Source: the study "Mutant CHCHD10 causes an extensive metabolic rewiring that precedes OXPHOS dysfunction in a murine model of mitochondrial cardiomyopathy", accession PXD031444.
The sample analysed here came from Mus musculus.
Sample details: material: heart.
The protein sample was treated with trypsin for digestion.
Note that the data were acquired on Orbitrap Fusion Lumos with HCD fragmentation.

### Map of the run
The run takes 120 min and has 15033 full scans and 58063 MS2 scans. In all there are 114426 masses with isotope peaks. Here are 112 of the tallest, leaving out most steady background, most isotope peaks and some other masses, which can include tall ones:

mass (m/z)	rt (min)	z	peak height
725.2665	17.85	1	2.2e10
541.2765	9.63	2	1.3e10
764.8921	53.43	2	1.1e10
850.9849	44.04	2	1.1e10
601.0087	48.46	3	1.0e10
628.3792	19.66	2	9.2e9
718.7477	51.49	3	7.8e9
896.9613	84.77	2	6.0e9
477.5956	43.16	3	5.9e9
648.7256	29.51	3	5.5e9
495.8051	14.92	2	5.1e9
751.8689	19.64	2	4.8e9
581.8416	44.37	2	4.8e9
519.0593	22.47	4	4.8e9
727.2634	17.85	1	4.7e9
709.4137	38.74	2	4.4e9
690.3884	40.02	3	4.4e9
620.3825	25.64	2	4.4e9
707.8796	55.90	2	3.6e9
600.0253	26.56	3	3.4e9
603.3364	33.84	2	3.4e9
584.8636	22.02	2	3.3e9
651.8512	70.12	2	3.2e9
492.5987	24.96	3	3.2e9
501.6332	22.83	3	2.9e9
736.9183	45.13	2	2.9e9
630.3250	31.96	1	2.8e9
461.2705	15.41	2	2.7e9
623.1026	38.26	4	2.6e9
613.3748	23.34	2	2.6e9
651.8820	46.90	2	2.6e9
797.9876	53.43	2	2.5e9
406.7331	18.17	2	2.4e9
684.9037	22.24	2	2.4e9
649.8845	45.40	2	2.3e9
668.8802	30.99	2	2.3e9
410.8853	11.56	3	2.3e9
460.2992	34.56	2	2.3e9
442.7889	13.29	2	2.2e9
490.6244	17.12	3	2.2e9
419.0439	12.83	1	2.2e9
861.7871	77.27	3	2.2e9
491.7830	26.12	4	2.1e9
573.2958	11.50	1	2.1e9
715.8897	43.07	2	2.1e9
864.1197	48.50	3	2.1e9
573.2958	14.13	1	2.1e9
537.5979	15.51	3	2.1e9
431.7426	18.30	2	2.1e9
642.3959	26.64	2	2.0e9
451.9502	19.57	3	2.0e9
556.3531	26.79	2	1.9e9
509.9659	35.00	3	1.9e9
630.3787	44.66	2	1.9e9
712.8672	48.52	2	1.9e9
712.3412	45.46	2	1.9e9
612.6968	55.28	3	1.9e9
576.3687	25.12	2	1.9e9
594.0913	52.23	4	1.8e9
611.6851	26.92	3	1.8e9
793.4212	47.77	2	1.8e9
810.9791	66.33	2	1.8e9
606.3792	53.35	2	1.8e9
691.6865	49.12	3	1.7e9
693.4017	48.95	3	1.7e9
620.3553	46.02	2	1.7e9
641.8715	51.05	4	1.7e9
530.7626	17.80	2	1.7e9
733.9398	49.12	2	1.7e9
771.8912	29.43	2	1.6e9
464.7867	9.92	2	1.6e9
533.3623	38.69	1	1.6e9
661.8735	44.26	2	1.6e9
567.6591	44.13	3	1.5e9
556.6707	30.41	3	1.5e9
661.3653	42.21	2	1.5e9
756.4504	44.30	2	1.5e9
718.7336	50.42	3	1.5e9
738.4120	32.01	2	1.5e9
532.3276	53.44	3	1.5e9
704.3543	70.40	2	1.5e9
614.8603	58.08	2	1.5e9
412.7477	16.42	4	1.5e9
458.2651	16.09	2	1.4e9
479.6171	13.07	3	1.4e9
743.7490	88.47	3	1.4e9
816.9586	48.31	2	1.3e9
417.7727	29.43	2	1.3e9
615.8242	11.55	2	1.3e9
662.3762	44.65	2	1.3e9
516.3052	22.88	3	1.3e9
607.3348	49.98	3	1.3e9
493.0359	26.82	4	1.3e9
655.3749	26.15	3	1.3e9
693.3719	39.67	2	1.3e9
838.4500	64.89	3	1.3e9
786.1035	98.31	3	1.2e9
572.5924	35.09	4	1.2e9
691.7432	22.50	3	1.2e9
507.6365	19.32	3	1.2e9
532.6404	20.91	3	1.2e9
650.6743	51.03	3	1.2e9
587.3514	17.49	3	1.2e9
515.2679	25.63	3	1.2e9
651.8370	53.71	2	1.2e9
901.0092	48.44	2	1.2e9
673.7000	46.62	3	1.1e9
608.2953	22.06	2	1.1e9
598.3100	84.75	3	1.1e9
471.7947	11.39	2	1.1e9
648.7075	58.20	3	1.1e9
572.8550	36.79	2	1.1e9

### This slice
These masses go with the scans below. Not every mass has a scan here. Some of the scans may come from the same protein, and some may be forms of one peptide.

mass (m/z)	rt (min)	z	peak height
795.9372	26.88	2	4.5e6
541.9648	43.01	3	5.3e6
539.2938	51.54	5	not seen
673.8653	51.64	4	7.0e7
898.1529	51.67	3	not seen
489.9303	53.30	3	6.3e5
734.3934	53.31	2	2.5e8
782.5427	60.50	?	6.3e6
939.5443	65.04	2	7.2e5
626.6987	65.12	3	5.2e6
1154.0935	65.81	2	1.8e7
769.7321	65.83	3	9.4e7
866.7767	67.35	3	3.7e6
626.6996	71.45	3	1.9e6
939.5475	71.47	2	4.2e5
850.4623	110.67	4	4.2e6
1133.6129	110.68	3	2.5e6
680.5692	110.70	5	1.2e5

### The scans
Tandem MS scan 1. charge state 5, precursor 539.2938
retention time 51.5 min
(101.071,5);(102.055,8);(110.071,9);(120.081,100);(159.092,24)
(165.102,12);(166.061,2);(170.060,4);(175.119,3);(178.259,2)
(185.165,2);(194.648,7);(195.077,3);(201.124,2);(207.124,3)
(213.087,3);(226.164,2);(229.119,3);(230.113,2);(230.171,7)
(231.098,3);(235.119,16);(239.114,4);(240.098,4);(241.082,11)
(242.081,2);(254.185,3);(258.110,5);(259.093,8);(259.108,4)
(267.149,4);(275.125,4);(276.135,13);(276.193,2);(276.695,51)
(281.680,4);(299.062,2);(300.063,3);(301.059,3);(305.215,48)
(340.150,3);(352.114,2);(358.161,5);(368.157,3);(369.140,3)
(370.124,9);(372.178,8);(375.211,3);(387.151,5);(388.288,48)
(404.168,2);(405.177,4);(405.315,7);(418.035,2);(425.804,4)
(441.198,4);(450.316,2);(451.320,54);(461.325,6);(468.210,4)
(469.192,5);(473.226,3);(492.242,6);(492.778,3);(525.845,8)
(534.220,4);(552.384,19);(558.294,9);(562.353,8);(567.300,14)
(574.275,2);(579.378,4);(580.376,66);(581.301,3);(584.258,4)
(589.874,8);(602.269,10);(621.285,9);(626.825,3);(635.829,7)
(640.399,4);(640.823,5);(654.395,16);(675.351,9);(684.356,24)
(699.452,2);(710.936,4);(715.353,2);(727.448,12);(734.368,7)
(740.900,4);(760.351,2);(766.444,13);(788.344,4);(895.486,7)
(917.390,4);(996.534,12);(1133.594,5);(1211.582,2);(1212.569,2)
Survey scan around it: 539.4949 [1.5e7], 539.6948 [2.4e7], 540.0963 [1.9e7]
Top hit: K[+304.2071]FFQEEVIPHHTEWEK[+304.2071] (very high)
Protein: Long-chain specific acyl-CoA dehydrogenase, mitochondrial (Acadl, P51174)
Annotation: y1 +K[+304.2071] at 451.320, y1^2 at 226.164, y3 +WE at 766.444, y4 +E at 895.486, y5 +T at 996.534, y6 +H at 1133.594, y6^2 at 567.300, y7^2 +H at 635.829, y8^2 +P at 684.356, y9^2 +I at 740.900, b2 +K[+304.2071]F at 580.376, b3 +F at 727.448, b5^2 +QE at 492.778, y2-H2O at 562.353, y2-H2O^2 at 281.680, y3-NH3^2 at 375.211, y6-H2O^2 at 558.294, y7-H2O^2 at 626.825, y8-H2O^2 at 675.351, a1 at 405.315, a2 at 552.384, a3 at 699.452, internal EV-CO at 201.124, internal PH-CO at 207.124, internal TE-H2O at 213.087, internal EV at 229.119, internal QE-CO at 230.113, internal TE at 231.098, internal PH at 235.119, internal HT at 239.114, internal QE-H2O at 240.098, internal EE-H2O at 241.082, internal QE at 258.110, internal EE at 259.093, internal HH at 275.125, internal FQ at 276.135, internal EEV-H2O at 340.150, internal EEV at 358.161, internal HTE at 368.157, internal QEE-H2O at 369.140, internal PHH at 372.178, internal QEE at 387.151, internal FQE at 405.177, internal PHHT at 473.226, internal FQEE at 534.220, internal PHHTE at 602.269, internal PHHTEW at 788.344, imm. Q at 101.071, imm. E at 102.055, imm. H at 110.071, imm. F at 120.081, imm. W at 159.092, intact tag at 305.215

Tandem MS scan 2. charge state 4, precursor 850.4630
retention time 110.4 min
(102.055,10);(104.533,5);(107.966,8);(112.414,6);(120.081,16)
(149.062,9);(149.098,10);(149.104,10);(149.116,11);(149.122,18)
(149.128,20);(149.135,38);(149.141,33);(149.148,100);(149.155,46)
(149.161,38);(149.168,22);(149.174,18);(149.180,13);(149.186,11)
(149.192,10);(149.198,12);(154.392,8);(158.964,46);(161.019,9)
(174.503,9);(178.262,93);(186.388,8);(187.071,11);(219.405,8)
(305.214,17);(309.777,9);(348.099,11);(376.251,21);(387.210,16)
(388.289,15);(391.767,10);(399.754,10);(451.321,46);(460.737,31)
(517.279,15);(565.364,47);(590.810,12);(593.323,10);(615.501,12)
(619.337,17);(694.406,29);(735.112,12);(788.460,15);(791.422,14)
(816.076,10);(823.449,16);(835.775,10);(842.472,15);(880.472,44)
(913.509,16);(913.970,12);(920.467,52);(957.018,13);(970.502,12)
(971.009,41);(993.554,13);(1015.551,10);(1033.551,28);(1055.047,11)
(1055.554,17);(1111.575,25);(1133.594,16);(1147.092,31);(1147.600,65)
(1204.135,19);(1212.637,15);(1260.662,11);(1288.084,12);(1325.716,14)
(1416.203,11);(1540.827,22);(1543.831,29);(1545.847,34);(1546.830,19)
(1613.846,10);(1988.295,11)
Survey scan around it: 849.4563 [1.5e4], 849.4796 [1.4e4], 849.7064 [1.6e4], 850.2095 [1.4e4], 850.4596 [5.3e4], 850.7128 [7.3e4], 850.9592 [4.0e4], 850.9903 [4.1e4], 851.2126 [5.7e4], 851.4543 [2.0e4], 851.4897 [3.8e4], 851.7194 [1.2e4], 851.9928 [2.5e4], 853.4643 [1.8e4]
Top hit: [+304.2071]-AQDTAELFFEDVRLPANALLGEENK[+304.2071] (very high)
Protein: Long-chain specific acyl-CoA dehydrogenase, mitochondrial (Acadl, P51174)
Annotation: y1 +K[+304.2071] at 451.321, y2 +N at 565.364, y3 +E at 694.406, y4 +E at 823.449, y5 +G at 880.472, y6 +L at 993.554, b1 +[+304.2071]-A at 376.251, b3 +QD at 619.337, b5 +TA at 791.422, b6 +E at 920.467, b7 +L at 1033.551, b13^2 at 913.970, b14^2 +L at 970.502, b17^2 +PAN at 1111.575, b18^2 +A at 1147.092, imm. E at 102.055, imm. F at 120.081, intact tag at 305.214, b18^2 13C at 1147.600

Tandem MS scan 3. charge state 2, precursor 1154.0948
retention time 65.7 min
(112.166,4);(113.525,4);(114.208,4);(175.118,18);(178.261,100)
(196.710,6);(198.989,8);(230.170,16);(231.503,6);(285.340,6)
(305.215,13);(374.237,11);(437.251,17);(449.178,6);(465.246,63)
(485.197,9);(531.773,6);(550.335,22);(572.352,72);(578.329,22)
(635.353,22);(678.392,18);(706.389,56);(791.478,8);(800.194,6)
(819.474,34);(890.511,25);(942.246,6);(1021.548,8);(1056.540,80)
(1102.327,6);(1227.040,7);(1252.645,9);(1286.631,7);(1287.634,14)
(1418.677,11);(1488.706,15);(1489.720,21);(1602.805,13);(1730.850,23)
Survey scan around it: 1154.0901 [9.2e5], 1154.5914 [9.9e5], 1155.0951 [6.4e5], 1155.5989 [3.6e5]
Top hit: [+304.2071]-C[+57.0215]IGAIAMTEPGAGSDLQGVR (very high)
Protein: Long-chain specific acyl-CoA dehydrogenase, mitochondrial (Acadl, P51174)
Annotation: y1 +R at 175.118, y5 at 572.352, y11 at 1056.540, y13 +TE at 1286.631, y15 +AM at 1488.706, b1 +[+304.2071]-C[+57.0215] at 465.246, b2 +I at 578.329, b3 +G at 635.353, b4 +A at 706.389, b5 +I at 819.474, b6 +A at 890.511, b7 +M at 1021.548, b14-H2O at 1602.805, a1 at 437.251, a2 at 550.335, a4 at 678.392, a5 at 791.478, internal PGAGSD at 485.197, intact tag at 305.215, y15 13C at 1489.720

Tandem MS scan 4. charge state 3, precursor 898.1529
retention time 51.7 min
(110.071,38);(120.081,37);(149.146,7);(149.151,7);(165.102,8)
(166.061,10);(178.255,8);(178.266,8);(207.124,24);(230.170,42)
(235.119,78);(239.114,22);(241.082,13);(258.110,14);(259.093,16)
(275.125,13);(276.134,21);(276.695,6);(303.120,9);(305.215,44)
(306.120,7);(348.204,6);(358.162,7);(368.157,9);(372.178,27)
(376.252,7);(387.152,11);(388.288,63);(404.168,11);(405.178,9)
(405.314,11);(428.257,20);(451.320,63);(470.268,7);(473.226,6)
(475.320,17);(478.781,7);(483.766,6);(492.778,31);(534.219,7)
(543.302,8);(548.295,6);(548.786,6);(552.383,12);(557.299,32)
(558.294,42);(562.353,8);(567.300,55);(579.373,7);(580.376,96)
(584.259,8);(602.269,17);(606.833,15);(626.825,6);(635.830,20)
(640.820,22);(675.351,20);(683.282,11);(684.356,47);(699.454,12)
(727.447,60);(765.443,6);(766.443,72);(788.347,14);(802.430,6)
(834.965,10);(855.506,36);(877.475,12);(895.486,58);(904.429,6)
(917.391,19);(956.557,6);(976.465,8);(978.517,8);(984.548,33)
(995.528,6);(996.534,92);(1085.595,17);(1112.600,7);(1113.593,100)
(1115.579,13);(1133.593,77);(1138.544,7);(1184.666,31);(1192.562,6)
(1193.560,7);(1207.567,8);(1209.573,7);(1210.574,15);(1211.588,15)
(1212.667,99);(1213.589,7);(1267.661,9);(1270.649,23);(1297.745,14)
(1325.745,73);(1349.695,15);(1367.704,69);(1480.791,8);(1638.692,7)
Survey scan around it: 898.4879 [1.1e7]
The same neutral mass as scan 1, in a different charge state and at about the same time. Shared peaks include scan 1's y1, y3, y4, y5, y6, y6^2, y7^2 and y8^2.
Top hit: K[+304.2071]FFQEEVIPHHTEWEK[+304.2071] (high)
Protein: Long-chain specific acyl-CoA dehydrogenase, mitochondrial (Acadl, P51174)
Annotation: y1 +K[+304.2071] at 451.320, y3 +WE at 766.443, y4 +E at 895.486, y5 +T at 996.534, y6 +H at 1133.593, y6^2 at 567.300, y7 +H at 1270.649, y7^2 at 635.830, y8 +P at 1367.704, y8^2 at 684.356, y9 +I at 1480.791, b2 +K[+304.2071]F at 580.376, b3 +F at 727.447, b4 +Q at 855.506, b4^2 at 428.257, b5 +E at 984.548, b5^2 at 492.778, b6 +E at 1113.593, b6^2 at 557.299, b7 +V at 1212.667, b7^2 at 606.833, b8 +I at 1325.745, y2-H2O at 562.353, y4-H2O at 877.475, y5-H2O at 978.517, y6-H2O at 1115.579, y6-H2O^2 at 558.294, y7-H2O^2 at 626.825, y8-H2O at 1349.695, y8-H2O^2 at 675.351, b6-H2O^2 at 548.295, b6-NH3^2 at 548.786, a1 at 405.314, a2 at 552.383, a3 at 699.454, a5 at 956.557, a6 at 1085.595, a7 at 1184.666, a8 at 1297.745, internal PH-CO at 207.124, internal PH at 235.119, internal HT at 239.114, internal EE-H2O at 241.082, internal QE at 258.110, internal EE at 259.093, internal HH at 275.125, internal FQ at 276.134, internal IPH at 348.204, internal EEV at 358.162, internal HTE at 368.157, internal PHH at 372.178, internal QEE at 387.152, internal FQE at 405.178, internal PHHT at 473.226, internal FQEE at 534.219, internal PHHTE at 602.269, internal PHHTEW at 788.347, imm. H at 110.071, imm. F at 120.081, intact tag at 305.215

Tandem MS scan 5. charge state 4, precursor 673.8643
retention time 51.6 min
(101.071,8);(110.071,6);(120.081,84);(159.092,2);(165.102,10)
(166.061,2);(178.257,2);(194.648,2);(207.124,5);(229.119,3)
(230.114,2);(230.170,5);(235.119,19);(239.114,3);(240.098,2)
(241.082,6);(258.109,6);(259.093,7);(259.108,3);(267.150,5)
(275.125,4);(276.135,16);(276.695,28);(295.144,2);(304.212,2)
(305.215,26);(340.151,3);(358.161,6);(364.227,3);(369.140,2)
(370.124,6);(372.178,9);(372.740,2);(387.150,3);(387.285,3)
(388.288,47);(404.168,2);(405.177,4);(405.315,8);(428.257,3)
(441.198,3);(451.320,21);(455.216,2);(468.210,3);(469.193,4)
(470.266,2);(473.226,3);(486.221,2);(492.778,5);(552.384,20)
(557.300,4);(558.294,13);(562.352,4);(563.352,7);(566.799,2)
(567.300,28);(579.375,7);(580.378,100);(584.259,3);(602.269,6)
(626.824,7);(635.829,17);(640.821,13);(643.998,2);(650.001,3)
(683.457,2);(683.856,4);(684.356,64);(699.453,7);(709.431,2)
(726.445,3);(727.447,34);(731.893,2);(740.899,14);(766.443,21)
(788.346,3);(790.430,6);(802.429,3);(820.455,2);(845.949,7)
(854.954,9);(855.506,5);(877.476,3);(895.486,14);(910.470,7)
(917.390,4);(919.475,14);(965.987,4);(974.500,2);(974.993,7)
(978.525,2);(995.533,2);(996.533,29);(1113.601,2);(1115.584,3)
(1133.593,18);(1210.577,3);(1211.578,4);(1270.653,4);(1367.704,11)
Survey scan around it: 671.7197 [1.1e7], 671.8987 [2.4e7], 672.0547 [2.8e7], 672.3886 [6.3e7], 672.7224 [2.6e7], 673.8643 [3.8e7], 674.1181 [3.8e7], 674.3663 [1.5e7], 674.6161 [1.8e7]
Same neutral mass as scan 1, in a different charge state and at about the same time. Recurring here: that scan's y3, y4, y5, y6, y6^2, y7^2, y8^2 and y9^2.
Top hit: K[+304.2071]FFQEEVIPHHTEWEK[+304.2071] (very high)
Protein: Long-chain specific acyl-CoA dehydrogenase, mitochondrial (Acadl, P51174)
Annotation: y1 +K[+304.2071] at 451.320, y3 +WE at 766.443, y4 +E at 895.486, y5 +T at 996.533, y6 +H at 1133.593, y6^2 at 567.300, y7 +H at 1270.653, y7^2 at 635.829, y8 +P at 1367.704, y8^2 at 684.356, y9^2 +I at 740.899, y10^2 +V at 790.430, y11^2 +E at 854.954, y12^2 +E at 919.475, b2 +K[+304.2071]F at 580.378, b3 +F at 727.447, b3^2 at 364.227, b4 +Q at 855.506, b4^2 at 428.257, b5^2 +E at 492.778, b6 +E at 1113.601, b6^2 at 557.300, y2-H2O at 562.352, y4-H2O at 877.476, y5-H2O at 978.525, y6-H2O at 1115.584, y6-H2O^2 at 558.294, y7-H2O^2 at 626.824, y9-H2O^2 at 731.893, y11-H2O^2 at 845.949, y12-H2O^2 at 910.470, y13-H2O^2 at 974.500, y13-NH3^2 at 974.993, b2-NH3 at 563.352, b3-H2O at 709.431, a1 at 405.315, a2 at 552.384, a3 at 699.453, internal PH-CO at 207.124, internal EV at 229.119, internal QE-CO at 230.114, internal PH at 235.119, internal HT at 239.114, internal QE-H2O at 240.098, internal EE-H2O at 241.082, internal QE at 258.109, internal EE at 259.093, internal FF-CO at 267.150, internal HH at 275.125, internal FQ at 276.135, internal FF at 295.144, internal EEV-H2O at 340.151, internal EEV at 358.161, internal QEE-H2O at 369.140, internal PHH at 372.178, internal QEE at 387.150, internal FQE at 405.177, internal PHHT at 473.226, internal QEEV at 486.221, internal PHHTE at 602.269, internal PHHTEW at 788.346, imm. Q at 101.071, imm. H at 110.071, imm. F at 120.081, imm. W at 159.092, intact tag at 305.215

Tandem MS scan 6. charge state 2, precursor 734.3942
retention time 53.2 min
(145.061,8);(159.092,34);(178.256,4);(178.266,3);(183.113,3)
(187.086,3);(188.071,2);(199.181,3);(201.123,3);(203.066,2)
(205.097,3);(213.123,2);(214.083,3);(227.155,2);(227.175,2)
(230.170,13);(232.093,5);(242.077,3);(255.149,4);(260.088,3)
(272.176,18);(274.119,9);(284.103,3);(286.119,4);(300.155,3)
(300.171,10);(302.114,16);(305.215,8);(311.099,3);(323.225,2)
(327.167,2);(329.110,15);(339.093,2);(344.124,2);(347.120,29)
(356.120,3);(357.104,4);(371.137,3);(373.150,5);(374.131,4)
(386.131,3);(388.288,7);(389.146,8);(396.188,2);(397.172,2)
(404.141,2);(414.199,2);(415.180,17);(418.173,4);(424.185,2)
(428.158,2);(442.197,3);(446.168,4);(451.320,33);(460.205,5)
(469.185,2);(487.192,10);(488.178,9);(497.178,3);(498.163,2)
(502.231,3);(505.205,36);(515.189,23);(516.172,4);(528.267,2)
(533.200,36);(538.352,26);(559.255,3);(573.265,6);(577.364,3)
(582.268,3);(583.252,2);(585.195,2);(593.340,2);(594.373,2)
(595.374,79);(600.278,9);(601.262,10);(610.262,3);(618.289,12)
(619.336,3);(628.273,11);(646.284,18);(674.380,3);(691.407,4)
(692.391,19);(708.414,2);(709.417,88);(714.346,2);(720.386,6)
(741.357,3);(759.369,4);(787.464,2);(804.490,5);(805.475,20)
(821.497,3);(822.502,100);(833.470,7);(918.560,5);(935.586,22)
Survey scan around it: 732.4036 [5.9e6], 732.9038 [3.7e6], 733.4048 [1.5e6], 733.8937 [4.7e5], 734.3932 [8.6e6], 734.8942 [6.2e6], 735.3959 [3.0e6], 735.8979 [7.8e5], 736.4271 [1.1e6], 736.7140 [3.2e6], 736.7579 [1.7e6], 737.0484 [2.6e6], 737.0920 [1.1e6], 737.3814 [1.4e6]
Top hit: SGSDWILNGSK[+304.2071] (very high)
Protein: Long-chain specific acyl-CoA dehydrogenase, mitochondrial (Acadl, P51174)
Annotation: y1 +K[+304.2071] at 451.320, y2 +S at 538.352, y3 +G at 595.374, y4 +N at 709.417, y5 +L at 822.502, y6 +I at 935.586, b2 +SG at 145.061, b3 +S at 232.093, b4 +D at 347.120, b5 +W at 533.200, b6 +I at 646.284, b7 +L at 759.369, y3-H2O at 577.364, y4-H2O at 691.407, y4-NH3 at 692.391, y5-H2O at 804.490, y5-NH3 at 805.475, y6-NH3 at 918.560, b3-H2O at 214.083, b4-H2O at 329.110, b5-H2O at 515.189, b6-H2O at 628.273, b7-H2O at 741.357, a5 at 505.205, a6 at 618.289, internal IL-CO at 199.181, internal SD at 203.066, internal IL at 227.175, internal GSD-H2O at 242.077, internal GSD at 260.088, internal WI-CO at 272.176, internal DW-CO at 274.119, internal WI at 300.171, internal DW at 302.114, internal SDW-H2O at 371.137, internal SDW at 389.146, internal GSDW at 446.168, internal SDWI at 502.231, imm. W at 159.092, intact tag at 305.215

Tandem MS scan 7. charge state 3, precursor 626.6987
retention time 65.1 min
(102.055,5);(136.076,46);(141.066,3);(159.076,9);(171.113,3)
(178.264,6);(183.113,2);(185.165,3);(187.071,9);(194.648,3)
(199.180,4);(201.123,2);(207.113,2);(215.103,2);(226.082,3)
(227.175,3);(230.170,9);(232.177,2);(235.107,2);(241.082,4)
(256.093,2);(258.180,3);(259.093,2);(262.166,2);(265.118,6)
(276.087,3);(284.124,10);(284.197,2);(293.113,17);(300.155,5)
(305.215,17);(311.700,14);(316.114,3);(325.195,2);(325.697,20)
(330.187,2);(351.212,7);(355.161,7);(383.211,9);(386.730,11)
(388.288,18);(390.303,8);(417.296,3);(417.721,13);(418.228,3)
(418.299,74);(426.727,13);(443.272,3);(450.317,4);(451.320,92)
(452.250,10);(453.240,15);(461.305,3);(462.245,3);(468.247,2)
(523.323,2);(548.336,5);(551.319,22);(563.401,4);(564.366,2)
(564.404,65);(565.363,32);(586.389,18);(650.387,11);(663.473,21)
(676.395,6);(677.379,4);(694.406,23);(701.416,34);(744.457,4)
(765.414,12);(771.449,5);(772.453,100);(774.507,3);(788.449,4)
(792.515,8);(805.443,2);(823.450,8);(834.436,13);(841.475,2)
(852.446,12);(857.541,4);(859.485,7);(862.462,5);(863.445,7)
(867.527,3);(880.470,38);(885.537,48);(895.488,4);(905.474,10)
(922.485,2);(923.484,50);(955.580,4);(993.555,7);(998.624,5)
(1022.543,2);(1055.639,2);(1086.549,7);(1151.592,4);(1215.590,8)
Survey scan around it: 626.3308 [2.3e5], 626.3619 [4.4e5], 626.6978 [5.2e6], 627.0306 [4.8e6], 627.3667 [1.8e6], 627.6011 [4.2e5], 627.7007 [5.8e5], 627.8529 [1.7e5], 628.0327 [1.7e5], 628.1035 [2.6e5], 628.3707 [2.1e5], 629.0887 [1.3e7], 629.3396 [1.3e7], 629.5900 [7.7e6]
Compared with scan 2, this peptide measures about 1520.75 Da lighter. Shared peaks include that scan's y1, y2, y3, y4, y5 and y6.
Top hit: [+304.2071]-LPAN[+0.9840]ALLGEENK[+304.2071] (very high)
Protein: Long-chain specific acyl-CoA dehydrogenase, mitochondrial (Acadl, P51174)
Annotation: y1 +K[+304.2071] at 451.320, y2 +N at 565.363, y3 +E at 694.406, y4 +E at 823.450, y5 +G at 880.470, y6 +L at 993.555, b1 +[+304.2071]-L at 418.299, b3 +PA at 586.389, b4 +N[+0.9840] at 701.416, b5 +A at 772.453, b6 +L at 885.537, b7 +L at 998.624, b8 +G at 1055.639, y2-NH3 at 548.336, y3-H2O at 676.395, y3-NH3 at 677.379, y4-H2O at 805.443, y5-H2O at 862.462, y5-NH3 at 863.445, b6-H2O at 867.527, a1 at 390.303, a5 at 744.457, a6 at 857.541, internal AN[+0.9840]-CO at 159.076, internal LG at 171.113, internal AN[+0.9840] at 187.071, internal LL-CO at 199.180, internal LL at 227.175, internal EE-H2O at 241.082, internal EE at 259.093, internal PAN[+0.9840] at 284.124, internal LLG at 284.197, internal N[+0.9840]AL at 300.155, internal GEE at 316.114, internal PAN[+0.9840]A at 355.161, internal PAN[+0.9840]AL at 468.247, imm. E at 102.055, intact tag at 305.215

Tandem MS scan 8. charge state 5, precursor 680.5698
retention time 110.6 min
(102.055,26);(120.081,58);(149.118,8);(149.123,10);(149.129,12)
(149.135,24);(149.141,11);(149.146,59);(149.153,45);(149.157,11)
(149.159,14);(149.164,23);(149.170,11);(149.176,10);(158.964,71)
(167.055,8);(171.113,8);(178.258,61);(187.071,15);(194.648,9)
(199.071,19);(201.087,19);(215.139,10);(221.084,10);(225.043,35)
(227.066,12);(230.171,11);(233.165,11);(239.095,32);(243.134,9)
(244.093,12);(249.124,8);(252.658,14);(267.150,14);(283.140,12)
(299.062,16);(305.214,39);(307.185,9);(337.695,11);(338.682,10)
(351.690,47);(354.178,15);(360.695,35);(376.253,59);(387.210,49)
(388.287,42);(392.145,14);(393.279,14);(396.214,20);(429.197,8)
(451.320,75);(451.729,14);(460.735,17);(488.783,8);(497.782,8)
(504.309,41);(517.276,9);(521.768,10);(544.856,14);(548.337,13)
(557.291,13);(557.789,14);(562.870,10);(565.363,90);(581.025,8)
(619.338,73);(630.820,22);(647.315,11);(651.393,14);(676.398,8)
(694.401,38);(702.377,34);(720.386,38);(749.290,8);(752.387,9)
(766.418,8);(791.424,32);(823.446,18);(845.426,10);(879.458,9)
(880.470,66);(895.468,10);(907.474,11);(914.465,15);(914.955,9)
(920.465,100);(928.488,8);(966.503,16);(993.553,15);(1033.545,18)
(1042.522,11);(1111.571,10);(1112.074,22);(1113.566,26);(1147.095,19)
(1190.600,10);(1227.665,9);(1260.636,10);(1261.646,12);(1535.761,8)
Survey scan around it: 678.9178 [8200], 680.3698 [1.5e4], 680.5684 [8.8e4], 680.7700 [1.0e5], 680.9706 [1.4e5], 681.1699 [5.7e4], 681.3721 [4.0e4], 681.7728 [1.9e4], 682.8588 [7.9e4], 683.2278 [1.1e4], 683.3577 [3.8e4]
The same neutral mass as scan 2, at another charge and at about the same time. Recurring here: that scan's b17^2, b18^2, y1, y2, y3, y4, y5 and y6.
Top hit: [+304.2071]-AQDTAELFFEDVRLPANALLGEENK[+304.2071] (very high)
Protein: Long-chain specific acyl-CoA dehydrogenase, mitochondrial (Acadl, P51174)
Annotation: y1 +K[+304.2071] at 451.320, y2 +N at 565.363, y3 +E at 694.401, y4 +E at 823.446, y5 +G at 880.470, y6 +L at 993.553, b1 +[+304.2071]-A at 376.253, b2 +Q at 504.309, b3 +D at 619.338, b4 +T at 720.386, b5 +A at 791.424, b6 +E at 920.465, b7 +L at 1033.545, b17^2 at 1111.571, b18^2 +A at 1147.095, y2-NH3 at 548.337, y3-H2O at 676.398, b4-H2O at 702.377, internal PAN at 283.140, internal PANA at 354.178, internal FED at 392.145, internal LGEE at 429.197, imm. E at 102.055, imm. F at 120.081, intact tag at 305.214, b17^2 13C at 1112.074

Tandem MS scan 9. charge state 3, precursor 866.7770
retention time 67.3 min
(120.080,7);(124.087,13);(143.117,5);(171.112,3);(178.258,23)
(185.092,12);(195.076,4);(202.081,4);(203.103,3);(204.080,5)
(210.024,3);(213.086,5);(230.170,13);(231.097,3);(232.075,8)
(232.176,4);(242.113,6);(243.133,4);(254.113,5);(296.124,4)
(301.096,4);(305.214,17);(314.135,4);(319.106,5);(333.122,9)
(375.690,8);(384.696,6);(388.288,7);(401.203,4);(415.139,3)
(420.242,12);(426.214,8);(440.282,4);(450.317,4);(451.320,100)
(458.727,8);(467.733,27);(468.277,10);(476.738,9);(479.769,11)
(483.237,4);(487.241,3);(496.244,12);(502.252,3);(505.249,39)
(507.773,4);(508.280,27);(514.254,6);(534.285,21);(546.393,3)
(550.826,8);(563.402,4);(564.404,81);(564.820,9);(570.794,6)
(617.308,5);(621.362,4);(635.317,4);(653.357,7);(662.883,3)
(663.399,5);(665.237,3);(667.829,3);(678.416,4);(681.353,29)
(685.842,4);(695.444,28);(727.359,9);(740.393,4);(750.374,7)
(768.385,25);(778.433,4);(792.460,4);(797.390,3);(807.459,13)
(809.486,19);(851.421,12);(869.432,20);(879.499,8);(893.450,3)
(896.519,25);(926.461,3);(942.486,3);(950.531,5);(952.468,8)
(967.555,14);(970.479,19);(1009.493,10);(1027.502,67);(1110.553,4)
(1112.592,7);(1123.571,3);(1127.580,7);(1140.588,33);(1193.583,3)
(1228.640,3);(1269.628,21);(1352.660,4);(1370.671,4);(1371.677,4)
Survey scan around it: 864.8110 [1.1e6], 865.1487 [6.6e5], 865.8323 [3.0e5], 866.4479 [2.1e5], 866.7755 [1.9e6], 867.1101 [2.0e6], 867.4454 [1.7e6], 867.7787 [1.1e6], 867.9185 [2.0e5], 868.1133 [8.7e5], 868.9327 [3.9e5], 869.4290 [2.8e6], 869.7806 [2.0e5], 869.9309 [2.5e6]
Top hit: [+304.2071]-DNFSTTGIETTC[+57.0215]ASNMLK[+304.2071] (very high)
Protein: Glutamyl-tRNA(Gln) amidotransferase subunit A, mitochondrial (Qrsl1, Q9CZN8)
Annotation: y1 +K[+304.2071] at 451.320, y2 +L at 564.404, y3 +M at 695.444, y4 +N at 809.486, y5 +S at 896.519, y6 +A at 967.555, y7 +C[+57.0215] at 1127.580, y8 +T at 1228.640, b1 +[+304.2071]-D at 420.242, b2 +N at 534.285, b3 +F at 681.353, b4 +S at 768.385, b5 +T at 869.432, b6 +T at 970.479, b7 +G at 1027.502, b8 +I at 1140.588, b9 +E at 1269.628, b10 +T at 1370.671, y2-H2O at 546.393, y3-NH3 at 678.416, y4-NH3 at 792.460, y5-NH3 at 879.499, y6-NH3 at 950.531, y7-NH3 at 1110.553, b4-H2O at 750.374, b5-H2O at 851.421, b6-H2O at 952.468, b7-H2O at 1009.493, b10-H2O at 1352.660, a3 at 653.357, a4 at 740.393, a6 at 942.486, a8 at 1112.592, internal GI-CO at 143.117, internal GI at 171.112, internal TT-H2O at 185.092, internal SN at 202.081, internal TT at 203.103, internal C[+57.0215]A-CO at 204.080, internal ET-H2O at 213.086, internal ET at 231.097, internal C[+57.0215]A at 232.075, internal IE at 243.133, internal C[+57.0215]AS-H2O at 301.096, internal C[+57.0215]AS at 319.106, internal TC[+57.0215]A at 333.122, internal TGIE at 401.203, imm. F at 120.080, intact tag at 305.214, b10 13C at 1371.677

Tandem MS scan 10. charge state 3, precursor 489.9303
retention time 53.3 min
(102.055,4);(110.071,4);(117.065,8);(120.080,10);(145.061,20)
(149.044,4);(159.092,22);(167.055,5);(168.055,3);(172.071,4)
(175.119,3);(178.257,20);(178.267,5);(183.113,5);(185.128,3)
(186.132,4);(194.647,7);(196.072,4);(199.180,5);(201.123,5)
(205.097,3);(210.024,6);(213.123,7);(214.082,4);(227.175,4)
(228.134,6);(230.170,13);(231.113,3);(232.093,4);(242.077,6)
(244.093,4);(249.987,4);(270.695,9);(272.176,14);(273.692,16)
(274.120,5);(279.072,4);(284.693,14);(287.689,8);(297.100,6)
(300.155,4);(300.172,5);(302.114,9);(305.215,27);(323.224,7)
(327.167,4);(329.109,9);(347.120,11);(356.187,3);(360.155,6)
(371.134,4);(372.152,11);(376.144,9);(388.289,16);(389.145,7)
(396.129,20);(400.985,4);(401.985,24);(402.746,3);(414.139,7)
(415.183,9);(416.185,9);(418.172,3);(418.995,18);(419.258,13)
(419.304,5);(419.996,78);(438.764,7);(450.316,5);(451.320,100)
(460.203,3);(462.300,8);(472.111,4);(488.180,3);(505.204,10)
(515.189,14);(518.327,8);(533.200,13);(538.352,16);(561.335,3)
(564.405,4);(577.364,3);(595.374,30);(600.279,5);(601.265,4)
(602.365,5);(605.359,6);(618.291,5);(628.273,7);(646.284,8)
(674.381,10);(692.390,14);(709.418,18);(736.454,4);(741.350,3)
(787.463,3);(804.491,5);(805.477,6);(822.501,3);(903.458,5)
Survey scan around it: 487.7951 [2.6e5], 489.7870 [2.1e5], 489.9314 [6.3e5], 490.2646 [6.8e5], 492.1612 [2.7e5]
The same neutral mass as scan 6, at another charge and at about the same time. The peaks in common include that scan's b4, b5, b6, y1, y2, y3, y4 and y5.
Top hit: SGSDWILNGSK[+304.2071] (very high)
Protein: Long-chain specific acyl-CoA dehydrogenase, mitochondrial (Acadl, P51174)
Annotation: y1 +K[+304.2071] at 451.320, y2 +S at 538.352, y3 +G at 595.374, y4 +N at 709.418, y5 +L at 822.501, y7^2 +WI at 561.335, b2 +SG at 145.061, b3 +S at 232.093, b4 +D at 347.120, b5 +W at 533.200, b6 +I at 646.284, y3-H2O at 577.364, y4-NH3 at 692.390, y5-H2O at 804.491, y5-NH3 at 805.477, y5-H2O^2 at 402.746, b3-H2O at 214.082, b4-H2O at 329.109, b5-H2O at 515.189, b6-H2O at 628.273, b7-H2O at 741.350, a2 at 117.065, a5 at 505.204, a6 at 618.291, internal SDW-H2O at 371.134, internal SDW at 389.145, imm. W at 159.092, intact tag at 305.215

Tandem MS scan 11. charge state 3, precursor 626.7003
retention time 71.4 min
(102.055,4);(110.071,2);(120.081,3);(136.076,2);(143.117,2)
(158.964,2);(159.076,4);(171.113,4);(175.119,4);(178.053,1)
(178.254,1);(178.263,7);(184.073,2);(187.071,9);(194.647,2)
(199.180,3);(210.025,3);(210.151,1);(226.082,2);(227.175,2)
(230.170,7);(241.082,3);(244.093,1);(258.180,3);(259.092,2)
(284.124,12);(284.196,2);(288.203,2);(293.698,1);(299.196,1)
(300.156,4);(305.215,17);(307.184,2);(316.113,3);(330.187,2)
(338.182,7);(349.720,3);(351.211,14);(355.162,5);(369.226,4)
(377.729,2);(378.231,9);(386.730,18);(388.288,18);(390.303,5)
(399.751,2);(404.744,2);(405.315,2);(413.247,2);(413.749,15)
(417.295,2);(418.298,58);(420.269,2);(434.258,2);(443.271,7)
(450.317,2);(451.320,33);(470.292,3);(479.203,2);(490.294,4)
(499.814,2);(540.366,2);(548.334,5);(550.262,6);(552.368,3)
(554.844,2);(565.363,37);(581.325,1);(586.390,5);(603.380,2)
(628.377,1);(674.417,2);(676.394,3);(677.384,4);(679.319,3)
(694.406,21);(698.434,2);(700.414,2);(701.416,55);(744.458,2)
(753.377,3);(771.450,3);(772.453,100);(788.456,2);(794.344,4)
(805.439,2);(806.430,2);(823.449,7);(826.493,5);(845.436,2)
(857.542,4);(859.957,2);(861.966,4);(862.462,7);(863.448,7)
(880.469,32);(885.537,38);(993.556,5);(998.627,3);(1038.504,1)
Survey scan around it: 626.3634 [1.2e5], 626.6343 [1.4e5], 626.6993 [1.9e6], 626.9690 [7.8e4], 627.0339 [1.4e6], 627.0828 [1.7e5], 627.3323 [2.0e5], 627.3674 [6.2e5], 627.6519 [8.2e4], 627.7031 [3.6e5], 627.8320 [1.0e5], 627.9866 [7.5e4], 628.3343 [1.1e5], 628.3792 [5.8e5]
The same precursor as scan 7, but 6 min later. Recurring here: scan 7's b6, b7, y1, y2, y3, y4, y5 and y6.
Top hit: [+304.2071]-LPAN[+0.9840]ALLGEENK[+304.2071] (very high)
Protein: Long-chain specific acyl-CoA dehydrogenase, mitochondrial (Acadl, P51174)
Annotation: y1 +K[+304.2071] at 451.320, y2 +N at 565.363, y3 +E at 694.406, y4 +E at 823.449, y5 +G at 880.469, y6 +L at 993.556, b1 +[+304.2071]-L at 418.298, b3 +PA at 586.390, b4 +N[+0.9840] at 701.416, b5 +A at 772.453, b6 +L at 885.537, b7 +L at 998.627, y2-NH3 at 548.334, y3-H2O at 676.394, y3-NH3 at 677.384, y4-H2O at 805.439, y5-H2O at 862.462, y5-NH3 at 863.448, a1 at 390.303, a5 at 744.458, a6 at 857.542, internal LG-CO at 143.117, internal AN[+0.9840]-CO at 159.076, internal LG at 171.113, internal AN[+0.9840] at 187.071, internal LL-CO at 199.180, internal EN-H2O at 226.082, internal LL at 227.175, internal EE-H2O at 241.082, internal EN at 244.093, internal EE at 259.092, internal PAN[+0.9840] at 284.124, internal LLG at 284.196, internal N[+0.9840]AL at 300.156, internal GEE at 316.113, internal PAN[+0.9840]A at 355.162, internal PAN[+0.9840]ALL at 581.325, imm. E at 102.055, intact tag at 305.215

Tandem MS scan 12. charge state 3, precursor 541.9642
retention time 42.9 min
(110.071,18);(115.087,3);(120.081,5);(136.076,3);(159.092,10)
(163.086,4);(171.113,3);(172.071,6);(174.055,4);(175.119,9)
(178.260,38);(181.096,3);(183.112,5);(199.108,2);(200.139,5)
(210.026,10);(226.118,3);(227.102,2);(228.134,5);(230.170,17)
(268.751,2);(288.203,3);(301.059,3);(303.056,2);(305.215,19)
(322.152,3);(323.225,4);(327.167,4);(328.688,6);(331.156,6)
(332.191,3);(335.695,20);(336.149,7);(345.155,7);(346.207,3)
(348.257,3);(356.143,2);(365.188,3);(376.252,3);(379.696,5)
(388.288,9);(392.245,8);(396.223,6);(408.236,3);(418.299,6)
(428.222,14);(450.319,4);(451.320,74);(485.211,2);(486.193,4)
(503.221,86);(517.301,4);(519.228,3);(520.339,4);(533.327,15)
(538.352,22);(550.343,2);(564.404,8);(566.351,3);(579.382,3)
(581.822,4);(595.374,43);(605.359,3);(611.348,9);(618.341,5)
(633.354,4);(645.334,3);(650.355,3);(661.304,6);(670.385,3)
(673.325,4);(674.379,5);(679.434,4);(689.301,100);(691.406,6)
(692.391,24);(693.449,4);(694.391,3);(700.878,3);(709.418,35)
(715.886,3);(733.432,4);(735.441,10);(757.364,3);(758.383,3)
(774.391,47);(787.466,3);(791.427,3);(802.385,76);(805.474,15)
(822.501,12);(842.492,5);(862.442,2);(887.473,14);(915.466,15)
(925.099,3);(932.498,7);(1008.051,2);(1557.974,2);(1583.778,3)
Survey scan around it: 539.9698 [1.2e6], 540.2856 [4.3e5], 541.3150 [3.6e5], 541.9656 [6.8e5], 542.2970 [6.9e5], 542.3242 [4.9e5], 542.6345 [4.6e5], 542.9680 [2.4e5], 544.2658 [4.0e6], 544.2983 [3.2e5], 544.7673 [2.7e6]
Relative to scan 6, the neutral mass is about 156.10 Da heavier. Shared peaks include that scan's y1, y2, y3, y4 and y5. Shifted by that mass: that scan's b4 to 503.221 (b5 here), b5 to 689.301 (b6 here), b6 to 802.385 (b7 here), b7 to 915.466 (b8 here).
Top hit: RSGSDWILNGSK[+304.2071] (very high)
Protein: Long-chain specific acyl-CoA dehydrogenase, mitochondrial (Acadl, P51174)
Annotation: y1 +K[+304.2071] at 451.320, y2 +S at 538.352, y3 +G at 595.374, y4 +N at 709.418, y5 +L at 822.501, b5 at 503.221, b6 +W at 689.301, b6^2 at 345.155, b7 +I at 802.385, b8 +L at 915.466, y2-H2O at 520.339, y4-H2O at 691.406, y4-NH3 at 692.391, y4-H2O^2 at 346.207, y5-NH3 at 805.474, b5-H2O at 485.211, b5-NH3 at 486.193, b6-H2O^2 at 336.149, a6 at 661.304, a7 at 774.391, a8 at 887.473, internal NG at 172.071, internal LN-CO at 200.139, internal LN at 228.134, imm. W at 159.092, intact tag at 305.215

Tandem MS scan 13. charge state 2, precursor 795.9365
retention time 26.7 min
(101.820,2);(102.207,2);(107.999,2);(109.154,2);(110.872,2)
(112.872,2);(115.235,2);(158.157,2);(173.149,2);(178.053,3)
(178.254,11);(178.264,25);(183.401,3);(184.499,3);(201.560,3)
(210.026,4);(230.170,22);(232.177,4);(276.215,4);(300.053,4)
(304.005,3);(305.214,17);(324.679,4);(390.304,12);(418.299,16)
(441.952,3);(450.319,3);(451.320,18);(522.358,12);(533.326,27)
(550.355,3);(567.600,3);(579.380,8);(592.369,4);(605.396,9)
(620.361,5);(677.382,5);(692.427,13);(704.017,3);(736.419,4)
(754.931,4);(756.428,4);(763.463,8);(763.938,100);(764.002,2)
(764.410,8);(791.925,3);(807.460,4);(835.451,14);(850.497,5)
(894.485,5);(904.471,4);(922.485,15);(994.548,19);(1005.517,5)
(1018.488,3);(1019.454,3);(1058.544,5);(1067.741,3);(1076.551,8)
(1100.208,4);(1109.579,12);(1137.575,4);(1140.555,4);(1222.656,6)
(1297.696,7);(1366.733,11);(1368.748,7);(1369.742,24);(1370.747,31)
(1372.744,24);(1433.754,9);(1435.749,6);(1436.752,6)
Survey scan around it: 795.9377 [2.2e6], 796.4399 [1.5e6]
Top hit: [+304.2071]-LDSGSASM[+15.9949]AK[+304.2071] (very high)
Protein: Long-chain specific acyl-CoA dehydrogenase, mitochondrial (Acadl, P51174)
Annotation: y1 +K[+304.2071] at 451.320, y2 +A at 522.358, y4 +SM[+15.9949] at 756.428, y8 at 1058.544, b1 +[+304.2071]-L at 418.299, b2 +D at 533.326, b3 +S at 620.361, b4 +G at 677.382, b5 +S at 764.410, b6 +A at 835.451, b7 +S at 922.485, b9 +M[+15.9949]A at 1140.555, y3-CH4SO at 605.396, y4-CH4SO at 692.427, y5-CH4SO at 763.463, y6-CH4SO at 850.497, y8-CH4SO at 994.548, y9-CH4SO at 1109.579, b7-H2O at 904.471, b8-CH4SO at 1005.517, b9-CH4SO at 1076.551, a1 at 390.304, a3 at 592.369, a5 at 736.419, a6 at 807.460, a7 at 894.485, prec-CH4SO^2 at 763.938, intact tag at 305.214

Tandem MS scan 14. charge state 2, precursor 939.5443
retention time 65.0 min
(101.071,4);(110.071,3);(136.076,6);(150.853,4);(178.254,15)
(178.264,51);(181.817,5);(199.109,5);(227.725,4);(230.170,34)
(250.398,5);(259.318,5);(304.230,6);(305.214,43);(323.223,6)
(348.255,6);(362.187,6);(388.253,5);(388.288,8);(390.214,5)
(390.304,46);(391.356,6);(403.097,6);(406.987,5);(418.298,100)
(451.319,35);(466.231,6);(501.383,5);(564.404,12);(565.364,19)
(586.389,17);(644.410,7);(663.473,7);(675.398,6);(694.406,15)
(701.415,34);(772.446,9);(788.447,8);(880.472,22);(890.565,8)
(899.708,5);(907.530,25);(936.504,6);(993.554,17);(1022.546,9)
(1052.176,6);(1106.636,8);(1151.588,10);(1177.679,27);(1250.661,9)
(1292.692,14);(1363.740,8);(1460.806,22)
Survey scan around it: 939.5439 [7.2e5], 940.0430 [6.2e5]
The same neutral mass as scan 7, at another charge and at about the same time. The peaks in common include that scan's b3, b4, b5, y1, y2, y3, y5 and y6.
Top hit: [+304.2071]-LPAN[+0.9840]ALLGEENK[+304.2071] (very high)
Protein: Long-chain specific acyl-CoA dehydrogenase, mitochondrial (Acadl, P51174)
Annotation: y1 +K[+304.2071] at 451.319, y2 +N at 565.364, y3 +E at 694.406, y5 +GE at 880.472, y6 +L at 993.554, y7 +L at 1106.636, y8 +A at 1177.679, y9 +N[+0.9840] at 1292.692, y10 +A at 1363.740, y11 +P at 1460.806, b1 +[+304.2071]-L at 418.298, b3 +PA at 586.389, b4 +N[+0.9840] at 701.415, b5 +A at 772.446, a1 at 390.304, intact tag at 305.214

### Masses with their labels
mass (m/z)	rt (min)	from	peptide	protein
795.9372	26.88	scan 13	[+304.2071]-LDSGSASM[+15.9949]AK[+304.2071]	Acadl
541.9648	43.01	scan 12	RSGSDWILNGSK[+304.2071]	Acadl
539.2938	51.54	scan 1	K[+304.2071]FFQEEVIPHHTEWEK[+304.2071]	Acadl
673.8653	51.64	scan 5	K[+304.2071]FFQEEVIPHHTEWEK[+304.2071]	Acadl
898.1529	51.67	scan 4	K[+304.2071]FFQEEVIPHHTEWEK[+304.2071]	Acadl
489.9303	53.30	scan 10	SGSDWILNGSK[+304.2071]	Acadl
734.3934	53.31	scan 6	SGSDWILNGSK[+304.2071]	Acadl
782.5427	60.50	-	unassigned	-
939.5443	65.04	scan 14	[+304.2071]-LPAN[+0.9840]ALLGEENK[+304.2071]	Acadl
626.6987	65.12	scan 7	[+304.2071]-LPAN[+0.9840]ALLGEENK[+304.2071]	Acadl
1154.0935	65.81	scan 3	[+304.2071]-C[+57.0215]IGAIAMTEPGAGSDLQGVR	Acadl
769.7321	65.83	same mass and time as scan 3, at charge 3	[+304.2071]-C[+57.0215]IGAIAMTEPGAGSDLQGVR	Acadl
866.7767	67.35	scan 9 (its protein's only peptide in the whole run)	[+304.2071]-DNFSTTGIETTC[+57.0215]ASNMLK[+304.2071]	Qrsl1 (rests on one peptide)
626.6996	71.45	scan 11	[+304.2071]-LPAN[+0.9840]ALLGEENK[+304.2071]	Acadl
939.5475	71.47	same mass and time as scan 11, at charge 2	[+304.2071]-LPAN[+0.9840]ALLGEENK[+304.2071]	Acadl
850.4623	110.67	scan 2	[+304.2071]-AQDTAELFFEDVRLPANALLGEENK[+304.2071]	Acadl
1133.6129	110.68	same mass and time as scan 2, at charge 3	[+304.2071]-AQDTAELFFEDVRLPANALLGEENK[+304.2071]	Acadl
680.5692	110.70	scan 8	[+304.2071]-AQDTAELFFEDVRLPANALLGEENK[+304.2071]	Acadl

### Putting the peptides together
- Scans 1, 2, 3, 4, 5, 6, 7, 8, 10, 11, 12, 13 and 14: 7 peptides of Long-chain specific acyl-CoA dehydrogenase, mitochondrial (Acadl, P51174). These scans cover residues 66-81, 166-185, 190-201, 255-279 and 360-369 of its 430 residues.